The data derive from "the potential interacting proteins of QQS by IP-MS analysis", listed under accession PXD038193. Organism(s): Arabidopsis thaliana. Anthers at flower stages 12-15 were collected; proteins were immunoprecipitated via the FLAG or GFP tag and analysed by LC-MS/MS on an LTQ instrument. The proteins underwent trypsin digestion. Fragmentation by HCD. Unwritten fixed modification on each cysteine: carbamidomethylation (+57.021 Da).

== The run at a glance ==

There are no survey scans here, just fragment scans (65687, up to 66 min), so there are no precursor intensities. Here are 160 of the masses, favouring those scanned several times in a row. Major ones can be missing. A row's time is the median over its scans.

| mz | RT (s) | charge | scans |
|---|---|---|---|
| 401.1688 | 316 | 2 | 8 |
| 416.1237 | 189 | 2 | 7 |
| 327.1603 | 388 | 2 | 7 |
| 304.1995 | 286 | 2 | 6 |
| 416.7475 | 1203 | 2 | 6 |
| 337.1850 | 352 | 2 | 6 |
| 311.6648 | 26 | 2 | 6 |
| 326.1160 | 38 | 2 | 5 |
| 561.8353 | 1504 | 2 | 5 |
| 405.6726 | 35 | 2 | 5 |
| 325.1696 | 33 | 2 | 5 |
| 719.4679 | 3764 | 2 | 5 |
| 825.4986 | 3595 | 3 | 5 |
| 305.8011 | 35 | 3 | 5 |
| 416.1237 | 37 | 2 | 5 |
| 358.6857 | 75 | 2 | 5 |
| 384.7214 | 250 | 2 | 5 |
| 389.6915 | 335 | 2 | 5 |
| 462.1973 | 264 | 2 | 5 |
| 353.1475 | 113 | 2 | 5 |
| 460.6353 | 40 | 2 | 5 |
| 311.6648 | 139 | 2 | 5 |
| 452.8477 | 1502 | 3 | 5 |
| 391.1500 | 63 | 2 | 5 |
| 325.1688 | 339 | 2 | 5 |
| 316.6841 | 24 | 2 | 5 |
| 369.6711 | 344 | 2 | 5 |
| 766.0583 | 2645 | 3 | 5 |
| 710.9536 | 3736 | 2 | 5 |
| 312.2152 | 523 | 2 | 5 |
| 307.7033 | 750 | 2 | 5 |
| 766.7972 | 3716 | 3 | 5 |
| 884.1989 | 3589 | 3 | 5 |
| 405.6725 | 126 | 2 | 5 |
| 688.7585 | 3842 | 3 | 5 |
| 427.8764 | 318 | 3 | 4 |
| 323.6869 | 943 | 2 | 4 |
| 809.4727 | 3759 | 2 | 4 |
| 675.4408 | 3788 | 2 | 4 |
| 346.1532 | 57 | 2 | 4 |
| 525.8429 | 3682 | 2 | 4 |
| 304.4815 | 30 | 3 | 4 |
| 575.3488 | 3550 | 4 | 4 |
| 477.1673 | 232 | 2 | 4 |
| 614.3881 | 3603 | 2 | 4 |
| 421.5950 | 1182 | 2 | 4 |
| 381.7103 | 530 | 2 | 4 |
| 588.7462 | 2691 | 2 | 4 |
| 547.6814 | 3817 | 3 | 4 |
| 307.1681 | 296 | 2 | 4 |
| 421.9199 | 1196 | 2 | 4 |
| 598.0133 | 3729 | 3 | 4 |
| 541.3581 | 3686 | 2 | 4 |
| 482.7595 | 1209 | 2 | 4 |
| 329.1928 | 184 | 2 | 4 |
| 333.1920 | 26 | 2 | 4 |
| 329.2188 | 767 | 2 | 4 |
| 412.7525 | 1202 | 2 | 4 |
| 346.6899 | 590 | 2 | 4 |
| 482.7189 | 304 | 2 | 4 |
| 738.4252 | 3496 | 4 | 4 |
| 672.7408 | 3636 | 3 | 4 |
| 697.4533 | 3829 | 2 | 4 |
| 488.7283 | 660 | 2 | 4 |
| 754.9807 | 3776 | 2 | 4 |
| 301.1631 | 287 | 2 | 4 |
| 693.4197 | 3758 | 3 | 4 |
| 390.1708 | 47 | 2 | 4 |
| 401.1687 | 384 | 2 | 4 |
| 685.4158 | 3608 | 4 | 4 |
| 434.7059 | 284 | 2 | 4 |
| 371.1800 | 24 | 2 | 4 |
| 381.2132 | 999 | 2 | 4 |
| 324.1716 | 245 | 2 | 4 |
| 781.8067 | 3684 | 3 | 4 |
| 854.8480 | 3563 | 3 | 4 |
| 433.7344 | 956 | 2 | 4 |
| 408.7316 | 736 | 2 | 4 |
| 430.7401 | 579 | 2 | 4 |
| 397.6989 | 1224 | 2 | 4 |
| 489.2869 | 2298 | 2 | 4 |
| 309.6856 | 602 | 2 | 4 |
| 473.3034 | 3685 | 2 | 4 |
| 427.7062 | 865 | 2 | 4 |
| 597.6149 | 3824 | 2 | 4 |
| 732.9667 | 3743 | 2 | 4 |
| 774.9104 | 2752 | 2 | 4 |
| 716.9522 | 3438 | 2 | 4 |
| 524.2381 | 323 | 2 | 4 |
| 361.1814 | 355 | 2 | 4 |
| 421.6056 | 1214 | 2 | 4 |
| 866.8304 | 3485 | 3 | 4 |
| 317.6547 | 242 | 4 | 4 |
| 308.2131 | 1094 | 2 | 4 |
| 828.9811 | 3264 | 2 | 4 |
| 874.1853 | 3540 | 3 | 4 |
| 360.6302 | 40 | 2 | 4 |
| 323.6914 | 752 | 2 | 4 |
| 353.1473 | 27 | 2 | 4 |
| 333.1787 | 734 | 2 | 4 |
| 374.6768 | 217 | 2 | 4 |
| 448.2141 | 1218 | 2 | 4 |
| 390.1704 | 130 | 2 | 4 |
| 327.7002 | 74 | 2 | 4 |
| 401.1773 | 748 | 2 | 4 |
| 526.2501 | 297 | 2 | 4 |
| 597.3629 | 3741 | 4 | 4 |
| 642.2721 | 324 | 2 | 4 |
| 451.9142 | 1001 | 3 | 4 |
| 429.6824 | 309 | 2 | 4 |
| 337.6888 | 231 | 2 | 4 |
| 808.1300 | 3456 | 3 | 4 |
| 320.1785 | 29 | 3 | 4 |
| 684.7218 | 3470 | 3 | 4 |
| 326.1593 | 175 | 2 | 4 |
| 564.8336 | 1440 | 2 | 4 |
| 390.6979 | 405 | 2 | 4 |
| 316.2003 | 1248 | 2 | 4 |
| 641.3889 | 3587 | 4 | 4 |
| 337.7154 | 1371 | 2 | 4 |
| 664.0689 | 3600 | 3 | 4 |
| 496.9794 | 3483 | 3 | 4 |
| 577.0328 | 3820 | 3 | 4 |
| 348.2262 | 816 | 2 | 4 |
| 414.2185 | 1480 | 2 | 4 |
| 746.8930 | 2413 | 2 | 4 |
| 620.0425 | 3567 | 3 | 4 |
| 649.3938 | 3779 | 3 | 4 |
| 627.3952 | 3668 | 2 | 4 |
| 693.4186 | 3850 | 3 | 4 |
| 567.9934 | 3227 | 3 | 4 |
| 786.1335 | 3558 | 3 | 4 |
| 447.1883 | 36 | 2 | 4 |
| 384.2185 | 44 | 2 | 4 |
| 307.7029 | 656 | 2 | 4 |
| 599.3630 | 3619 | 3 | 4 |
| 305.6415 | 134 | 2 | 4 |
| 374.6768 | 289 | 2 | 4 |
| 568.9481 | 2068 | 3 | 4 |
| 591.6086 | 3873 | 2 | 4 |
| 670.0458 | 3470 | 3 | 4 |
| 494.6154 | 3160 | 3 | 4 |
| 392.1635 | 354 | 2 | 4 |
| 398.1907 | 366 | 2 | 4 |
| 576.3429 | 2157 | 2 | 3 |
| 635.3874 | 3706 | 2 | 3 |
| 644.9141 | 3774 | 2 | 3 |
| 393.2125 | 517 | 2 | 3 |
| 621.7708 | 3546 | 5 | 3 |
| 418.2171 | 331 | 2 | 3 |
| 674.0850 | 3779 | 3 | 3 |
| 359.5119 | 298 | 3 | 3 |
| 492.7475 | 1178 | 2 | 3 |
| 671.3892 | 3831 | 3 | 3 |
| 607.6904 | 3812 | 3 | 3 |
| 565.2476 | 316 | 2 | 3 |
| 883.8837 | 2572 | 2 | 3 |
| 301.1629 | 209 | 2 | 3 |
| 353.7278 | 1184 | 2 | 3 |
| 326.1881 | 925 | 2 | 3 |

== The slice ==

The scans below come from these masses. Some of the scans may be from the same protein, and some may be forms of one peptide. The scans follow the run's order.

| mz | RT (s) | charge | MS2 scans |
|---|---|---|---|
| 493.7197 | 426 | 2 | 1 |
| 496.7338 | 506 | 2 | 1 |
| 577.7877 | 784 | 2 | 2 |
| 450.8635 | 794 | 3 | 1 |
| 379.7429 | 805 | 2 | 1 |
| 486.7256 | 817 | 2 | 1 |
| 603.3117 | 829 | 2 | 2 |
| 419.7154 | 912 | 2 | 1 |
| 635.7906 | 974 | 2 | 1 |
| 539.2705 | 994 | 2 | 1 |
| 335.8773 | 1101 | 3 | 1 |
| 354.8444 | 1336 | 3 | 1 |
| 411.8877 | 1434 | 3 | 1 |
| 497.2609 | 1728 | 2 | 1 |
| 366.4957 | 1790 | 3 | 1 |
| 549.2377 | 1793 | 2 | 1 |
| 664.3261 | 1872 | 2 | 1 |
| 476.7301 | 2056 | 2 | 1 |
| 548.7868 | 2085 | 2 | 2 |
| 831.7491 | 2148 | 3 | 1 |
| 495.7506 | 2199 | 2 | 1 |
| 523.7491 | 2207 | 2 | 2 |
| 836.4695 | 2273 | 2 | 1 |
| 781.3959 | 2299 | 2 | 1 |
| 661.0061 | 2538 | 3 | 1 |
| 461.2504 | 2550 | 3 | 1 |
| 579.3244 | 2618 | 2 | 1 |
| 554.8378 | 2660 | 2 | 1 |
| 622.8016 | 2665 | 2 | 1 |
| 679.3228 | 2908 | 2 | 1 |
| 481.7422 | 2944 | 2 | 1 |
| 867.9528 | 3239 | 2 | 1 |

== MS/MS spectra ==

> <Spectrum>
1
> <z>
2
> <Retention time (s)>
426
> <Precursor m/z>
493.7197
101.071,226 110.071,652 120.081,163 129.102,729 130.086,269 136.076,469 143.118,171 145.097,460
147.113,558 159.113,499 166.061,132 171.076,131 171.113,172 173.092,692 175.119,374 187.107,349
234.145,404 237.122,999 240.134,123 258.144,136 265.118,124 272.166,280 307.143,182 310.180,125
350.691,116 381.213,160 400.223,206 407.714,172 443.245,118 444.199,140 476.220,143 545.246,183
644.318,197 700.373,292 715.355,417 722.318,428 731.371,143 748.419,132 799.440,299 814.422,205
ID: TYEDTTEK, 90%
Labelled peaks: y1-18 129.102, y1-17 130.086, immonium Y 136.076, y1 147.113, a2 237.122, y2-18 258.144, b2 265.118, y6 722.318
Further peaks fit a co-eluting peptide: TAVAVTHCK, 2+, precursor 493.76. Ions: b2 173.092, y2 307.143, y4 545.246, y5 644.318, y6 715.355, y7 814.422

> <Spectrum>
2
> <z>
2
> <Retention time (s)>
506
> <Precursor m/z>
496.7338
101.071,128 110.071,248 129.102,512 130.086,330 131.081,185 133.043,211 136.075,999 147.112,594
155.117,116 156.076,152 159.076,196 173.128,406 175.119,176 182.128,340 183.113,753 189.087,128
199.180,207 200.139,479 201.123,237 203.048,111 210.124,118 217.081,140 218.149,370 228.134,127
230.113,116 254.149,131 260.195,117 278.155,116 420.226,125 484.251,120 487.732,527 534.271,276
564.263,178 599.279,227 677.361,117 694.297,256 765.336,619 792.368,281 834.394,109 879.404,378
ID: QVACNCLK, 99%
Labelled peaks: a1 101.071, y1-18 129.102, y1-17 130.086, immonium C(cam) 133.043, y1 147.112, a2 200.139, b2-18 210.124, b2 228.134, y2 260.195, y3 420.226, precursor-18^2+ 487.732, y4 534.271, y5 694.297, y6 765.336

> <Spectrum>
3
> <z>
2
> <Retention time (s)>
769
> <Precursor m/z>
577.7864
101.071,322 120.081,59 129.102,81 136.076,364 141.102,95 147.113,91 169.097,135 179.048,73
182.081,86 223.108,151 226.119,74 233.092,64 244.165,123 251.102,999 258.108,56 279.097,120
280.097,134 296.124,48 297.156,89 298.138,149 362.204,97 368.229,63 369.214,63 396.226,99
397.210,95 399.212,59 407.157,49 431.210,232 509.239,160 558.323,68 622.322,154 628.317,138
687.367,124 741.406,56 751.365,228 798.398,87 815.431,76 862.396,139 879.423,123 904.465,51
ID: SYYLGTHTGR, 90%
Labelled peaks: immonium Y 136.076, a2 223.108, b2-18 233.092, b2 251.102, y7-18^2+ 362.204, b4-18 509.239, y6 628.317, y7 741.406, y8 904.465

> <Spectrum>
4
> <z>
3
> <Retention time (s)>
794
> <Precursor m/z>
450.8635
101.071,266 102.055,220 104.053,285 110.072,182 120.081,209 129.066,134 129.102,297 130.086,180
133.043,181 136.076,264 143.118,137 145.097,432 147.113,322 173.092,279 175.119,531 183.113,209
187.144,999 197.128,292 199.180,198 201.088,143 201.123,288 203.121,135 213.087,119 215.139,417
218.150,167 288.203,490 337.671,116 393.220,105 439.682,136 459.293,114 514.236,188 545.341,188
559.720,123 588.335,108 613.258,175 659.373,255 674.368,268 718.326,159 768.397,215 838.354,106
ID: TLEECGFSHDR, 99%
Labelled peaks: immonium E 102.055, immonium H 110.072, immonium F 120.081, immonium C(cam) 133.043, y1 175.119, a2 187.144, b2-18 197.128, b2 215.139, y7^2+ 439.682, y4 514.236, y9-18^2+ 559.720, y6 718.326

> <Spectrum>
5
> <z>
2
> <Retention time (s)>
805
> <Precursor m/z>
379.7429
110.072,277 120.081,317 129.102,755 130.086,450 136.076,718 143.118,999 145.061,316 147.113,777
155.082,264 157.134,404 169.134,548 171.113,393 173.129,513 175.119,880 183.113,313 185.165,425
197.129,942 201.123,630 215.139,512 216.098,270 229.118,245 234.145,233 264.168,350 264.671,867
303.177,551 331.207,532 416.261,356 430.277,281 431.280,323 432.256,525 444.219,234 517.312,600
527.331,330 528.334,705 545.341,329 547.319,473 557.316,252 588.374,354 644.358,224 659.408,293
ID: VAGLIASK, 95%
Labelled peaks: y1-18 129.102, y1-17 130.086, a2 143.118, y1 147.113, b2 171.113, y4-17^2+ 201.123, y2 234.145, y6 588.374, y7 659.408

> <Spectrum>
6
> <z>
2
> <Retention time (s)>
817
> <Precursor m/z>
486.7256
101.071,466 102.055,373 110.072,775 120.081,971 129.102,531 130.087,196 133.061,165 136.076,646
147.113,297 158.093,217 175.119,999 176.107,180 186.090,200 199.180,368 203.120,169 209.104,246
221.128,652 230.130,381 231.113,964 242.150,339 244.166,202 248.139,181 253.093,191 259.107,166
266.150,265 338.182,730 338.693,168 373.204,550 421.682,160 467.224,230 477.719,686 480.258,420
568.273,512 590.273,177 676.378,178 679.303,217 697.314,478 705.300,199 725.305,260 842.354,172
ID: QFETEYR, 99%
Labelled peaks: a1 101.071, immonium E 102.055, immonium F 120.081, immonium Y 136.076, y1-17 158.093, y1 175.119, a2 248.139, b2-17 259.107, y2 338.182, y3 467.224, precursor-18^2+ 477.719, y4 568.273, y5-18 679.303, y5 697.314

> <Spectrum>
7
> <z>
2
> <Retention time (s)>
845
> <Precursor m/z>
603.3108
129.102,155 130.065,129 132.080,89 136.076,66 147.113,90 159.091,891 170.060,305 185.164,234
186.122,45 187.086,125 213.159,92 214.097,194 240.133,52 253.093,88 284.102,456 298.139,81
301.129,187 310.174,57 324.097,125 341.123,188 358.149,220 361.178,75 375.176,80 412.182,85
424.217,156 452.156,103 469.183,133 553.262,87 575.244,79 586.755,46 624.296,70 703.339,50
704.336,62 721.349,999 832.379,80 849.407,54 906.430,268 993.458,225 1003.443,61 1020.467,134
ID: VLGSGTNLDSSR, 60% or VISCHWLYK, 10% or something else, 30%
The fragments do not clearly separate these candidates.
Labelled peaks (first sequence): a2 185.164, b2 213.159, y8-17 832.379, y8 849.407, y10 993.458

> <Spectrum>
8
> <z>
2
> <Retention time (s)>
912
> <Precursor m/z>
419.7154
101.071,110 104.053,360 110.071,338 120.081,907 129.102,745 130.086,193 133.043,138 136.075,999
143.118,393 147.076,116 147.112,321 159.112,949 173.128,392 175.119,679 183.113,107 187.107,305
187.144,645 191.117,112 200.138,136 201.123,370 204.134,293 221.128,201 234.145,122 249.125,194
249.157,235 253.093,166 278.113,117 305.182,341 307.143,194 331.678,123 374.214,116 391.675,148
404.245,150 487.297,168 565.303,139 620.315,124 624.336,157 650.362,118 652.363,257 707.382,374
ID: MGYLQAR, 99%
Labelled peaks: immonium Q 101.071, immonium M 104.053, immonium Y 136.075, y1 175.119, y3 374.214, y4 487.297, y5 650.362, y6 707.382

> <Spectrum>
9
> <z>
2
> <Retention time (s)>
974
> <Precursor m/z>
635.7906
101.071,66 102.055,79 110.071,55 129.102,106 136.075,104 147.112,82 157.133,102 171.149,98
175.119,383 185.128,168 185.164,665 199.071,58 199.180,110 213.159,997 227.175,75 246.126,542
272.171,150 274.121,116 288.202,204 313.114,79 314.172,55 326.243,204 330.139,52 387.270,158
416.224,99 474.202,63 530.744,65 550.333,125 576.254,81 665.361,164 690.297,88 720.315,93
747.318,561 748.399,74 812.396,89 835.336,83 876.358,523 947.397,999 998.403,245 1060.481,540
ID: ESNQM(ox)DYVIR, 99%
Labelled peaks: immonium Q 101.071, a1 102.055, immonium Y 136.075, y1 175.119, b2-18 199.071, y2 288.202, b3-18 313.114, y3 387.270, y4 550.333, y5 665.361, y6-64 748.399, y6 812.396

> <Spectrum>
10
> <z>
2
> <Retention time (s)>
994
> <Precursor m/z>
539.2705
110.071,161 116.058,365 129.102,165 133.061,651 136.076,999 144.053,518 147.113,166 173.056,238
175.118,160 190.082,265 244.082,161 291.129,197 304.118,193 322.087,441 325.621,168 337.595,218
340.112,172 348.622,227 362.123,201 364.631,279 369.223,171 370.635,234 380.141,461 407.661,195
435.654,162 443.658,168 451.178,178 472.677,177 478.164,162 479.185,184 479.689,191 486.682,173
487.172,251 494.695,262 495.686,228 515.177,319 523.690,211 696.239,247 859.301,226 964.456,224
ID: IGDSCAVLSR, 45% or something else, 55%
Labelled peaks: y1 175.118, y9 964.456

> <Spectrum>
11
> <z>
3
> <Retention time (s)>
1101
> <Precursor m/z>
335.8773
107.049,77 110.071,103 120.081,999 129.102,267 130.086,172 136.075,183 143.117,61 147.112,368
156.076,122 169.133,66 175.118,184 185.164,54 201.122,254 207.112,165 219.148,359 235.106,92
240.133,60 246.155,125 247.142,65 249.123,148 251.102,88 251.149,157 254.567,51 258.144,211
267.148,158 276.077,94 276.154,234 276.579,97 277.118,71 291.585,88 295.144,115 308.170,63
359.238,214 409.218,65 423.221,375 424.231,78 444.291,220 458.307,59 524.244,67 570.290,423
ID: IHPVTVLAR, 90%
Labelled peaks: immonium H 110.071, y1 175.118, y2 246.155, b2 251.149, y3 359.238, y4 458.307

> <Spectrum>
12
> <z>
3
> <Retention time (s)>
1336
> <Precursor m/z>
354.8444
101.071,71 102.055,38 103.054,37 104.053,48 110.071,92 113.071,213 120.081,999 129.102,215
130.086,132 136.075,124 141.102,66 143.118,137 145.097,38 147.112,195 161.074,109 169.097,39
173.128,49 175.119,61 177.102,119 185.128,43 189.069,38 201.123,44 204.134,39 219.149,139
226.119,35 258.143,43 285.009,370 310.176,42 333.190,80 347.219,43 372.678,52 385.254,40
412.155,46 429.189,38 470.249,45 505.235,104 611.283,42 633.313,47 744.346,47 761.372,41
ID: IGMQYHWK, 99%
Labelled peaks: immonium Q 101.071, immonium M 104.053, immonium H 110.071, y1-18 129.102, y1-17 130.086, immonium Y 136.075, a2 143.118, y1 147.112, y2 333.190, y5-17^2+ 372.678, internal QYH 429.189, y3 470.249, y4 633.313, y5-17 744.346, y5 761.372

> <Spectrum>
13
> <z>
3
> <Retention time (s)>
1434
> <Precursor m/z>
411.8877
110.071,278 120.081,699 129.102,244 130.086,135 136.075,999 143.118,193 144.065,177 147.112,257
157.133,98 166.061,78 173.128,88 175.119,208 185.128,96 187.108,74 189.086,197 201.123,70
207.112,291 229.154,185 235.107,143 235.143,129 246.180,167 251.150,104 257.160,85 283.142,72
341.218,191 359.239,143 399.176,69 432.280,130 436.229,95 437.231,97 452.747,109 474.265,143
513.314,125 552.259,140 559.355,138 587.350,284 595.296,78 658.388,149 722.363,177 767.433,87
ID: DTIHSTFSVVK, 99%
Labelled peaks: immonium H 110.071, immonium F 120.081, y1-18 129.102, y1-17 130.086, y1 147.112, y3^2+ 173.128, a2 189.086, y2-17 229.154, y2 246.180, y4 432.280, y8^2+ 452.747, y7 767.433

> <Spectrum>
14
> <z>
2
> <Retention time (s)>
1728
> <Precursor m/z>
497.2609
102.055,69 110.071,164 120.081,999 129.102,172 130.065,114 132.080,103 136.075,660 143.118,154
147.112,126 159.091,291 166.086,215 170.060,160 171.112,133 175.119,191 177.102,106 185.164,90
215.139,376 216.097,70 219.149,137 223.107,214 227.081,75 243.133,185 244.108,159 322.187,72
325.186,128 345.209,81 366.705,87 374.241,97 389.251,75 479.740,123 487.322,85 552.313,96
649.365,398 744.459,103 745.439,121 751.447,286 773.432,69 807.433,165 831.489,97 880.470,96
ID: WGTPYLTR, 99%
Labelled peaks: immonium Y 136.075, immonium W 159.091, y1 175.119, b2 244.108, y5^2+ 325.186, y6-18^2+ 366.705, y3 389.251, y4 552.313, y5 649.365, y7 807.433

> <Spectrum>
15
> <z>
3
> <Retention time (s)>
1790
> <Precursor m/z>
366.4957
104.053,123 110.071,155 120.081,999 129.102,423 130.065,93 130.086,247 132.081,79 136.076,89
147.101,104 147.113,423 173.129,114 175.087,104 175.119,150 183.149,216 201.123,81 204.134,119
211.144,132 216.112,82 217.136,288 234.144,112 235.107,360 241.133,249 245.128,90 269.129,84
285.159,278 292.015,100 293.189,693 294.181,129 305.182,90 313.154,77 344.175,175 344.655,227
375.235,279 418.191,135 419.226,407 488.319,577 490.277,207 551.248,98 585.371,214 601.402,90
ID: DFFHDMASK, 99%
Labelled peaks: immonium M 104.053, immonium H 110.071, immonium F 120.081, y1-18 129.102, y1-17 130.086, y1 147.113, y2 234.144, a2 235.107, y3 305.182, y6^2+ 344.655, y7^2+ 418.191, y5 551.248

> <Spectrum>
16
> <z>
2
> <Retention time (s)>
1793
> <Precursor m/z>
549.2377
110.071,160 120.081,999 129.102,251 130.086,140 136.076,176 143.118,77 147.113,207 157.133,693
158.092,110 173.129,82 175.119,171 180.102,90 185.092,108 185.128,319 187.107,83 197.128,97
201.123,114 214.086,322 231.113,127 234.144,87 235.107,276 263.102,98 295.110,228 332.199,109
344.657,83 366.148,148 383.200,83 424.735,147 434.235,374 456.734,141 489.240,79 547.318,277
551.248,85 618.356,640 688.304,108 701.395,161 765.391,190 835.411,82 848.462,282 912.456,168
Same neutral mass as scan 15, in a different charge state and at about the same time. The peaks in common include scan 15's y1, y2, y5 and y6^2+.
ID: DFFHDMASK, 99%
Labelled peaks: immonium H 110.071, immonium F 120.081, y1-18 129.102, y1-17 130.086, y1 147.113, y2 234.144, a2 235.107, b2 263.102, y6^2+ 344.657, y5 551.248, y6 688.304

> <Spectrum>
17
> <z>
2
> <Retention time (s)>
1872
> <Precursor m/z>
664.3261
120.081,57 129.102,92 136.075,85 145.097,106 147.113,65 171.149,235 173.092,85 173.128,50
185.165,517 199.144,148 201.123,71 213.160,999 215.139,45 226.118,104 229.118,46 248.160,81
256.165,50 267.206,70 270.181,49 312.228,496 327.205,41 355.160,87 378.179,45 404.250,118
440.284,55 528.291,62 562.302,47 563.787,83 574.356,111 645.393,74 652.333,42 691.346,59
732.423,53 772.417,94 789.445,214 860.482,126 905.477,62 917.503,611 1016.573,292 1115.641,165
ID: TASYTIEALCAK, 90%
Labelled peaks: y1-18 129.102, immonium Y 136.075, a2 145.097, y1 147.113, b2 173.092, y2-17 201.123, y3 378.179, y5 562.302, y6 691.346, y8 905.477
Further peaks fit a co-eluting peptide: IVVVGAGSAGLGVTK, 2+, precursor 664.40. Ions: b2 213.160, y2 248.160, b3 312.228, y4 404.250, y6 574.356, y7 645.393, y8 732.423, y9 789.445, y10 860.482, y11 917.503, y12 1016.573, y13 1115.641

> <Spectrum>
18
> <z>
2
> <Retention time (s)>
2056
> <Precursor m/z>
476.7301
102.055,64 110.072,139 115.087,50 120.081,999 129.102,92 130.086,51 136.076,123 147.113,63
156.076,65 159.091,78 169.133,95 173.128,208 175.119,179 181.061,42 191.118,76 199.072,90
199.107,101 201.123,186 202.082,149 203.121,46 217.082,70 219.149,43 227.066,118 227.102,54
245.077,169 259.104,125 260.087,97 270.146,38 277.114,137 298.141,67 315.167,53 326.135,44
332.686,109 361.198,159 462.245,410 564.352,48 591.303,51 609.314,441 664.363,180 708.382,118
ID: EDVFTWR, 99%
Labelled peaks: a1 102.055, immonium F 120.081, immonium W 159.091, y1 175.119, a2 217.082, b2-18 227.066, b2 245.077, b3-18 326.135, y2 361.198, y3 462.245, y4-18 591.303, y4 609.314, y5 708.382

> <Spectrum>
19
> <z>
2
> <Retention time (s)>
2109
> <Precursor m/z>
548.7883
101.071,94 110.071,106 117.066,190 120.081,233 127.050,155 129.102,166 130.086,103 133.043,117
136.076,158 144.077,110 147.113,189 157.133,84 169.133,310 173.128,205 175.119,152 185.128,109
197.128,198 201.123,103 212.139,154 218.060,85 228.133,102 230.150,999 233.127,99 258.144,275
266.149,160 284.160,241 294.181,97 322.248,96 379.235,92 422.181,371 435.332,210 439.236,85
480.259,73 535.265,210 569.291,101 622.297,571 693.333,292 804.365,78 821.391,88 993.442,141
ID: ASEALFFSPK, 60% or KNRYMQTR, 5% or something else, 35%
The fragments do not clearly separate these candidates.
Labelled peaks (first sequence): immonium F 120.081, y1-18 129.102, y1-17 130.086, y1 147.113

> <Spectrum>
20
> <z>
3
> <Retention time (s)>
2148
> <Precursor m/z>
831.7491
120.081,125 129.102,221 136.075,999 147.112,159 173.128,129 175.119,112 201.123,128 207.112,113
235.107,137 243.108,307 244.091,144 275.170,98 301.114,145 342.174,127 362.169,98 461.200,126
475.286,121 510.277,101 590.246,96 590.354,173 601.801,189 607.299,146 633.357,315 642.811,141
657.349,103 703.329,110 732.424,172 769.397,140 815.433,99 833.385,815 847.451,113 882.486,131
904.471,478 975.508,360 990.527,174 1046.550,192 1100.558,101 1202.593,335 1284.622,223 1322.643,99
ID: YLHQQVLSDEAYAAGDVGTSLQK, 99%
Labelled peaks: y1-18 129.102, immonium Y 136.075, y1 147.112, internal LS-28 173.128, internal LS 201.123, internal AY-28 207.112, internal AY 235.107, internal AGD 244.091, y2 275.170, y4 475.286, b10^2+ 607.299, y6 633.357, b11^2+ 642.811, y7 732.424, b6 769.397, y8 847.451, b7 882.486, y9 904.471, y10 975.508, y11 1046.550, b11 1284.622

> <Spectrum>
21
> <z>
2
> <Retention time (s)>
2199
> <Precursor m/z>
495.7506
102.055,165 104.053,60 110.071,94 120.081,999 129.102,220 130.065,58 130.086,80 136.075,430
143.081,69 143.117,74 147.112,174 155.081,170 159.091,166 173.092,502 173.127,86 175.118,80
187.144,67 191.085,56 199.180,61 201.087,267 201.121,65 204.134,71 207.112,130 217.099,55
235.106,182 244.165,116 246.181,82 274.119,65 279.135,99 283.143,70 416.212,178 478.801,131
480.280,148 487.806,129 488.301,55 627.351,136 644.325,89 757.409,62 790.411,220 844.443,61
ID: AEYFSFVK, 99%
Labelled peaks: immonium E 102.055, immonium F 120.081, y1-18 129.102, y1-17 130.086, immonium Y 136.075, y1 147.112, a2 173.092, b2 201.087, internal FS-28 207.112, internal FS-18 217.099, internal FS 235.106, y2 246.181, y4 480.280, y5 627.351, y6 790.411

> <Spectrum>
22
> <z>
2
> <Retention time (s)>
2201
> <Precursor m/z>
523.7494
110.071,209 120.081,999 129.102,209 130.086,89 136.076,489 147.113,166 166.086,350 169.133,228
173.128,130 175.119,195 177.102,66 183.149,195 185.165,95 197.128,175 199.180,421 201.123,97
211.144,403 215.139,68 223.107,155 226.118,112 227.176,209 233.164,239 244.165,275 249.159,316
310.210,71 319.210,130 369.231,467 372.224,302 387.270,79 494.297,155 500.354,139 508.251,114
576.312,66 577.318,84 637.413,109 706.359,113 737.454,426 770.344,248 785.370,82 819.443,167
ID: YIDFFGER, 45% or something else, 55%
Labelled peaks: immonium F 120.081, immonium Y 136.076, y1 175.119, a2 249.159, y4 508.251, y6 770.344

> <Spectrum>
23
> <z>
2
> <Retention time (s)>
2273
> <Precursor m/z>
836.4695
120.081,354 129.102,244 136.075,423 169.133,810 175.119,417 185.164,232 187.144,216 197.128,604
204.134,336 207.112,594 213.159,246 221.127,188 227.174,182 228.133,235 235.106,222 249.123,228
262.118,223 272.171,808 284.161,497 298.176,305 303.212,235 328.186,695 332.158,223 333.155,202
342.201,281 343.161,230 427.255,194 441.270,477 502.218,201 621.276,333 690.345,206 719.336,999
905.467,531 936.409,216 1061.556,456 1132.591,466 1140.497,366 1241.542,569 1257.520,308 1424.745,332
ID: VDILVAGVGTGGTATGVGK, 90%
Labelled peaks: y1-18 129.102, y2 204.134, b3 328.186, b4 441.270, y11 905.467, y13 1061.556, y14 1132.591

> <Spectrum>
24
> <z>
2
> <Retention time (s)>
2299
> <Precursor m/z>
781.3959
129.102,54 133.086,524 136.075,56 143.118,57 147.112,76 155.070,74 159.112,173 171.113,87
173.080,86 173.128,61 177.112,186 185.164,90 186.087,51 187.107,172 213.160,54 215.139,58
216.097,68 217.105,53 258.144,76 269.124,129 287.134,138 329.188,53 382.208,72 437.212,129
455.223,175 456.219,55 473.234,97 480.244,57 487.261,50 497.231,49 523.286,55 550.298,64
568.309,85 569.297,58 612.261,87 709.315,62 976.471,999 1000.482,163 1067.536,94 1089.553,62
ID: SVANTIPGINDDFAK, 99%
Labelled peaks: y1-18 129.102, internal VA-28 143.118, y1 147.112, a2 159.112, internal VA 171.113, internal AN 186.087, b2 187.107, internal TI 215.139, internal NT 216.097, b3 258.144, internal ANT-18 269.124, internal ANT 287.134, internal PGIN 382.208, b5-18 455.223, b5 473.234, y4 480.244, internal PGIND 497.231, b6-18 568.309, b6-17 569.297, internal PGINDD 612.261, y6 709.315, y9 976.471, y10 1089.553

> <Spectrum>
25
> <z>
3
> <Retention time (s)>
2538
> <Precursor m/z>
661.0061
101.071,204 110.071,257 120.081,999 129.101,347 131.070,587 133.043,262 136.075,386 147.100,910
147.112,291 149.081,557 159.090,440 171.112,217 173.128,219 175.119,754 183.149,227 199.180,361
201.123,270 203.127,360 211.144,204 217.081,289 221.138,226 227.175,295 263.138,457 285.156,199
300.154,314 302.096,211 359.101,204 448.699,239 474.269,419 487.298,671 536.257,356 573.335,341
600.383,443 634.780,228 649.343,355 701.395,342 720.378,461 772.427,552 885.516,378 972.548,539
ID: HGNVQLACESLAQVALDR, 99%
Labelled peaks: immonium Q 101.071, immonium H 110.071, immonium C(cam) 133.043, y1 175.119, internal ALD 300.154, y4 474.269, b5 536.257, y5 573.335, b6 649.343, y6 701.395, b7 720.378, y7 772.427, y8 885.516, y9 972.548

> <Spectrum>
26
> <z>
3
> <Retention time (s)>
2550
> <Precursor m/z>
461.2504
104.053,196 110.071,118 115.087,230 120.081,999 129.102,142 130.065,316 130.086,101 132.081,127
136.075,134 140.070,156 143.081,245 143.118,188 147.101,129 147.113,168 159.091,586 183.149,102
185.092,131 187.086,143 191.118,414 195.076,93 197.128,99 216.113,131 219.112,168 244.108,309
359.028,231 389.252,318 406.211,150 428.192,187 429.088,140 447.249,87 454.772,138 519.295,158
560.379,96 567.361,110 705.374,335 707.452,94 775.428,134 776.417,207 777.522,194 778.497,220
ID: ETGWMPLHIVAK, 90%
Labelled peaks: immonium M 104.053, immonium H 110.071, y1-18 129.102, y1-17 130.086, y1 147.113, immonium W 159.091, y7^2+ 389.252, y8^2+ 454.772, y5 567.361
Further peaks fit a co-eluting peptide: FAWLCVK, 2+, precursor 462.24. Ions: b2 219.112, y3 406.211, y4 519.295, y5 705.374, y6 776.417

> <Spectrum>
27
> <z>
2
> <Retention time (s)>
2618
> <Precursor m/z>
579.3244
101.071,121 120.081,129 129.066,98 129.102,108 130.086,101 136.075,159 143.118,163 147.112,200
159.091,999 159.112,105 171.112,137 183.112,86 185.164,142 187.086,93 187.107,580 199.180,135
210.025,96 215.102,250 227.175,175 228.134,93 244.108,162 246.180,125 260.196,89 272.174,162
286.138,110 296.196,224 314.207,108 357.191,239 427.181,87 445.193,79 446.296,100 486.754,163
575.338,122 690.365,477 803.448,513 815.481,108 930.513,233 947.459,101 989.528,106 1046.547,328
ID: GAVDDLDLVIK, 90%
Labelled peaks: a2 101.071, b2 129.066, y1-18 129.102, y1-17 130.086, y1 147.112, b3 228.134, y2 260.196, y7 815.481, y8 930.513

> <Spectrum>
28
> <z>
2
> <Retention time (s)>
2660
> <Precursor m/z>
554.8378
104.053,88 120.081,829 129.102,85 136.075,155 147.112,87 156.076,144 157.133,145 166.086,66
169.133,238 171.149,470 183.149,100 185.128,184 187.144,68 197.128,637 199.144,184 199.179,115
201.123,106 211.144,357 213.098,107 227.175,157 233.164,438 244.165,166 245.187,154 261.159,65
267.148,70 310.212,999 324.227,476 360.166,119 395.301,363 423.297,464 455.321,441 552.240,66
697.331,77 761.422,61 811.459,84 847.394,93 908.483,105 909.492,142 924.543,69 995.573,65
ID: IALTSLSYLK, 90%
Labelled peaks: y1-18 129.102, immonium Y 136.075, y1 147.112, a2 157.133, b2 185.128, y7 811.459, y8 924.543, y9 995.573

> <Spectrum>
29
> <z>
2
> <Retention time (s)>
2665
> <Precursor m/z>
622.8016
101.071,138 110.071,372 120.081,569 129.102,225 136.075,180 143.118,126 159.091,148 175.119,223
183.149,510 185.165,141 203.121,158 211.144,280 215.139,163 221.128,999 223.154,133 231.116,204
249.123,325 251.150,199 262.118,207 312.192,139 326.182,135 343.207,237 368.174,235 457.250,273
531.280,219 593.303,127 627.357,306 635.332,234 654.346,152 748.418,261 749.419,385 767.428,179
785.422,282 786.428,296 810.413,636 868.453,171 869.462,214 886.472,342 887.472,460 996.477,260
ID: TFADPFEVYR, 90%
Labelled peaks: immonium F 120.081, immonium Y 136.075, y1 175.119, a2 221.128, b2-18 231.116, b2 249.123, y6 810.413, y8 996.477

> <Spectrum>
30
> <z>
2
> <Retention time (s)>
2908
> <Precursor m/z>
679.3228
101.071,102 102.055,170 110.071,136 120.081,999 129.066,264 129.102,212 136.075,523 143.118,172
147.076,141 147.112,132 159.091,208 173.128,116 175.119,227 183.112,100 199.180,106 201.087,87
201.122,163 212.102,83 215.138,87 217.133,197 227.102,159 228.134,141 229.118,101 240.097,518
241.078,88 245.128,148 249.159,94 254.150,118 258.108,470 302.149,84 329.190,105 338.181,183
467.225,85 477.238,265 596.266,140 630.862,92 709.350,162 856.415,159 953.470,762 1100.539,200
ID: EQFPFLEEYR, 99%
Labelled peaks: immonium Q 101.071, a1 102.055, immonium F 120.081, immonium Y 136.075, y1 175.119, internal FP-28 217.133, b2-18 240.097, b2-17 241.078, internal FP 245.128, b2 258.108, y2 338.181, y3 467.225, y7^2+ 477.238, y4 596.266, y5 709.350, y6 856.415, y7 953.470, y8 1100.539

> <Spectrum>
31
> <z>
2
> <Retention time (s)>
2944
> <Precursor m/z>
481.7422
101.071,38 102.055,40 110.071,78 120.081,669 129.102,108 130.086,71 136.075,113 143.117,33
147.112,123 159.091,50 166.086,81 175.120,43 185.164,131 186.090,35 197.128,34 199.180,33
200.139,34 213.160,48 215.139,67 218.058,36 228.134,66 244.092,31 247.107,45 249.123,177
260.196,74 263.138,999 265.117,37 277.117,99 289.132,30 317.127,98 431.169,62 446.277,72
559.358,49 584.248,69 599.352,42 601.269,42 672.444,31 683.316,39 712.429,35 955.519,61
ID: CGVNIGVPF, 99%
Labelled peaks: immonium F 120.081, y1 166.086, internal VP 197.128, internal NI-28 200.139, b2 218.058, internal NI 228.134, y2 263.138, a3 289.132, b3 317.127, b4 431.169, b6-17 584.248, b6 601.269, b7-17 683.316

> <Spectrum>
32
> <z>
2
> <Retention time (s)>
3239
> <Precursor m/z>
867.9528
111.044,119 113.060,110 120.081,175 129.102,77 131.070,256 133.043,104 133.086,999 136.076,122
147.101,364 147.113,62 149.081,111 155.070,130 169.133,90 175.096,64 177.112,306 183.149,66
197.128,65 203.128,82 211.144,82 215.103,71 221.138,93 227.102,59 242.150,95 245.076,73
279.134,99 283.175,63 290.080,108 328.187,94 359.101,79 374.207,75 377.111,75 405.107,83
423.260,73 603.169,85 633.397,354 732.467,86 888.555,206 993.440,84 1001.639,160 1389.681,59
ID: DECESILGVVPLYLK, 99%
Labelled peaks: y1-18 129.102, immonium C(cam) 133.043, immonium Y 136.076, y1 147.113, b2 245.076, internal PLY 374.207, a3 377.111, b3 405.107, y3 423.260, b5-18 603.169, y5 633.397, y6 732.467, y8 888.555, y9 1001.639

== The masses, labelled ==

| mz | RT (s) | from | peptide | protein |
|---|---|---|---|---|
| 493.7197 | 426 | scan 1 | TYEDTTEK | ATJ15 |
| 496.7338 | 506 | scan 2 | QVACNCLK | LTP11 |
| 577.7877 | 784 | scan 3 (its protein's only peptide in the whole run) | SYYLGTHTGR | CUL3A (or a close relative) (rests on one peptide) |
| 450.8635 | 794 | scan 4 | TLEECGFSHDR | SDC |
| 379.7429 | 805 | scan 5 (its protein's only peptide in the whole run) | VAGLIASK | FOLB2 (rests on one peptide) |
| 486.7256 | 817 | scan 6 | QFETEYR | ATJ15 |
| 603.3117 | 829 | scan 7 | VLGSGTNLDSSR (uncertain) | L-lactate dehydrogenase (Q8LBD5), if the peptide is right |
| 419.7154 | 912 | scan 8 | MGYLQAR | ASA1 |
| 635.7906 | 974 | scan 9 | ESNQM(ox)DYVIR | Uncharacterized protein (A0A178W2B7) |
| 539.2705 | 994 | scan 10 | IGDSCAVLSR (only a guess) | PPH1, if the peptide is right |
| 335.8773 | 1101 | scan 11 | IHPVTVLAR | L-lactate dehydrogenase (Q8LBD5) |
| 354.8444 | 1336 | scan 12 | IGMQYHWK | Uncharacterized protein (A0A178W2B7) |
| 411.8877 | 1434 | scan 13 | DTIHSTFSVVK | ATJ15 |
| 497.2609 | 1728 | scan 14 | WGTPYLTR | Uncharacterized protein (A0A178W2B7) |
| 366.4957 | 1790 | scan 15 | DFFHDMASK | Uncharacterized protein (A0A178W2B7) |
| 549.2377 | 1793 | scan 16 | DFFHDMASK | Uncharacterized protein (A0A178W2B7) |
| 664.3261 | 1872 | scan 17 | TASYTIEALCAK | ATJ15 |
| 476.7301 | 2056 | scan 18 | EDVFTWR | HOL1 (or a close relative) |
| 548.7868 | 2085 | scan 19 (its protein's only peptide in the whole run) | ASEALFFSPK (uncertain) | CaMKMT, if the peptide is right (rests on one peptide) |
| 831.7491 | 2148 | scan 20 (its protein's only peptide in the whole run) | YLHQQVLSDEAYAAGDVGTSLQK | At4g31860 (rests on one peptide) |
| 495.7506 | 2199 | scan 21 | AEYFSFVK | HOL1 (or a close relative) |
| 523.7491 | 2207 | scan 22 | YIDFFGER (only a guess) | - |
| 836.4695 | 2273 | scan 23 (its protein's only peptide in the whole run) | VDILVAGVGTGGTATGVGK | CYSD2 (rests on one peptide) |
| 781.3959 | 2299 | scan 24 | SVANTIPGINDDFAK | LTP11 |
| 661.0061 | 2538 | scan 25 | HGNVQLACESLAQVALDR | PPH1 |
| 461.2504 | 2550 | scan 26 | ETGWMPLHIVAK | Uncharacterized protein (A0A178W2B7) |
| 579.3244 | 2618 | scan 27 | GAVDDLDLVIK | SDC |
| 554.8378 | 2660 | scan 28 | IALTSLSYLK | ARM repeat superfamily protein (F4K2C1) |
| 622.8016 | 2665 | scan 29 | TFADPFEVYR | ASA1 |
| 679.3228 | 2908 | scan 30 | EQFPFLEEYR | ARM repeat superfamily protein (F4K2C1) |
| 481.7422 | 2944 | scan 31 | CGVNIGVPF | LTP11 |
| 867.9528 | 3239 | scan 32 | DECESILGVVPLYLK | Uncharacterized protein (A0A178W2B7) |

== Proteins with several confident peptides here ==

- Scans 1, 6, 13 and 17: 4 peptides of Chaperone protein dnaJ 15 (ATJ15, Q9ZSY2). These scans cover residues 274-293, 310-316 and 344-354 of its 410 residues.
- Scans 2, 24 and 31: 3 peptides of Non-specific lipid-transfer protein 11 (LTP11, Q2V3C1). These scans cover residues 73-95 and 101-109 of its 119 residues.
- Scans 4 and 27: 2 peptides of Serine decarboxylase (SDC, Q9MA74). These scans cover residues 255-276 of its 482 residues.
- Scans 8 and 29: 2 peptides of Anthranilate synthase alpha subunit 1, chloroplastic (ASA1, P32068). These scans cover residues 338-347 and 358-364 of its 595 residues.
- Scans 9, 12, 14, 15, 16, 26 and 32: 6 peptides of Uncharacterized protein (At2g23390, A0A178W2B7). These scans cover residues 132-158, 253-260, 324-340 and 447-456 of its 469 residues.
- Scans 18 and 21: 2 peptides of Thiocyanate methyltransferase 1 (HOL1, Q0WP12). These scans cover residues 114-128 of its 227 residues. Each could also come from a close relative.
- Scans 28 and 30: 2 peptides of ARM repeat superfamily protein (At5g06120, F4K2C1). These scans cover residues 192-201 and 647-656 of its 1066 residues.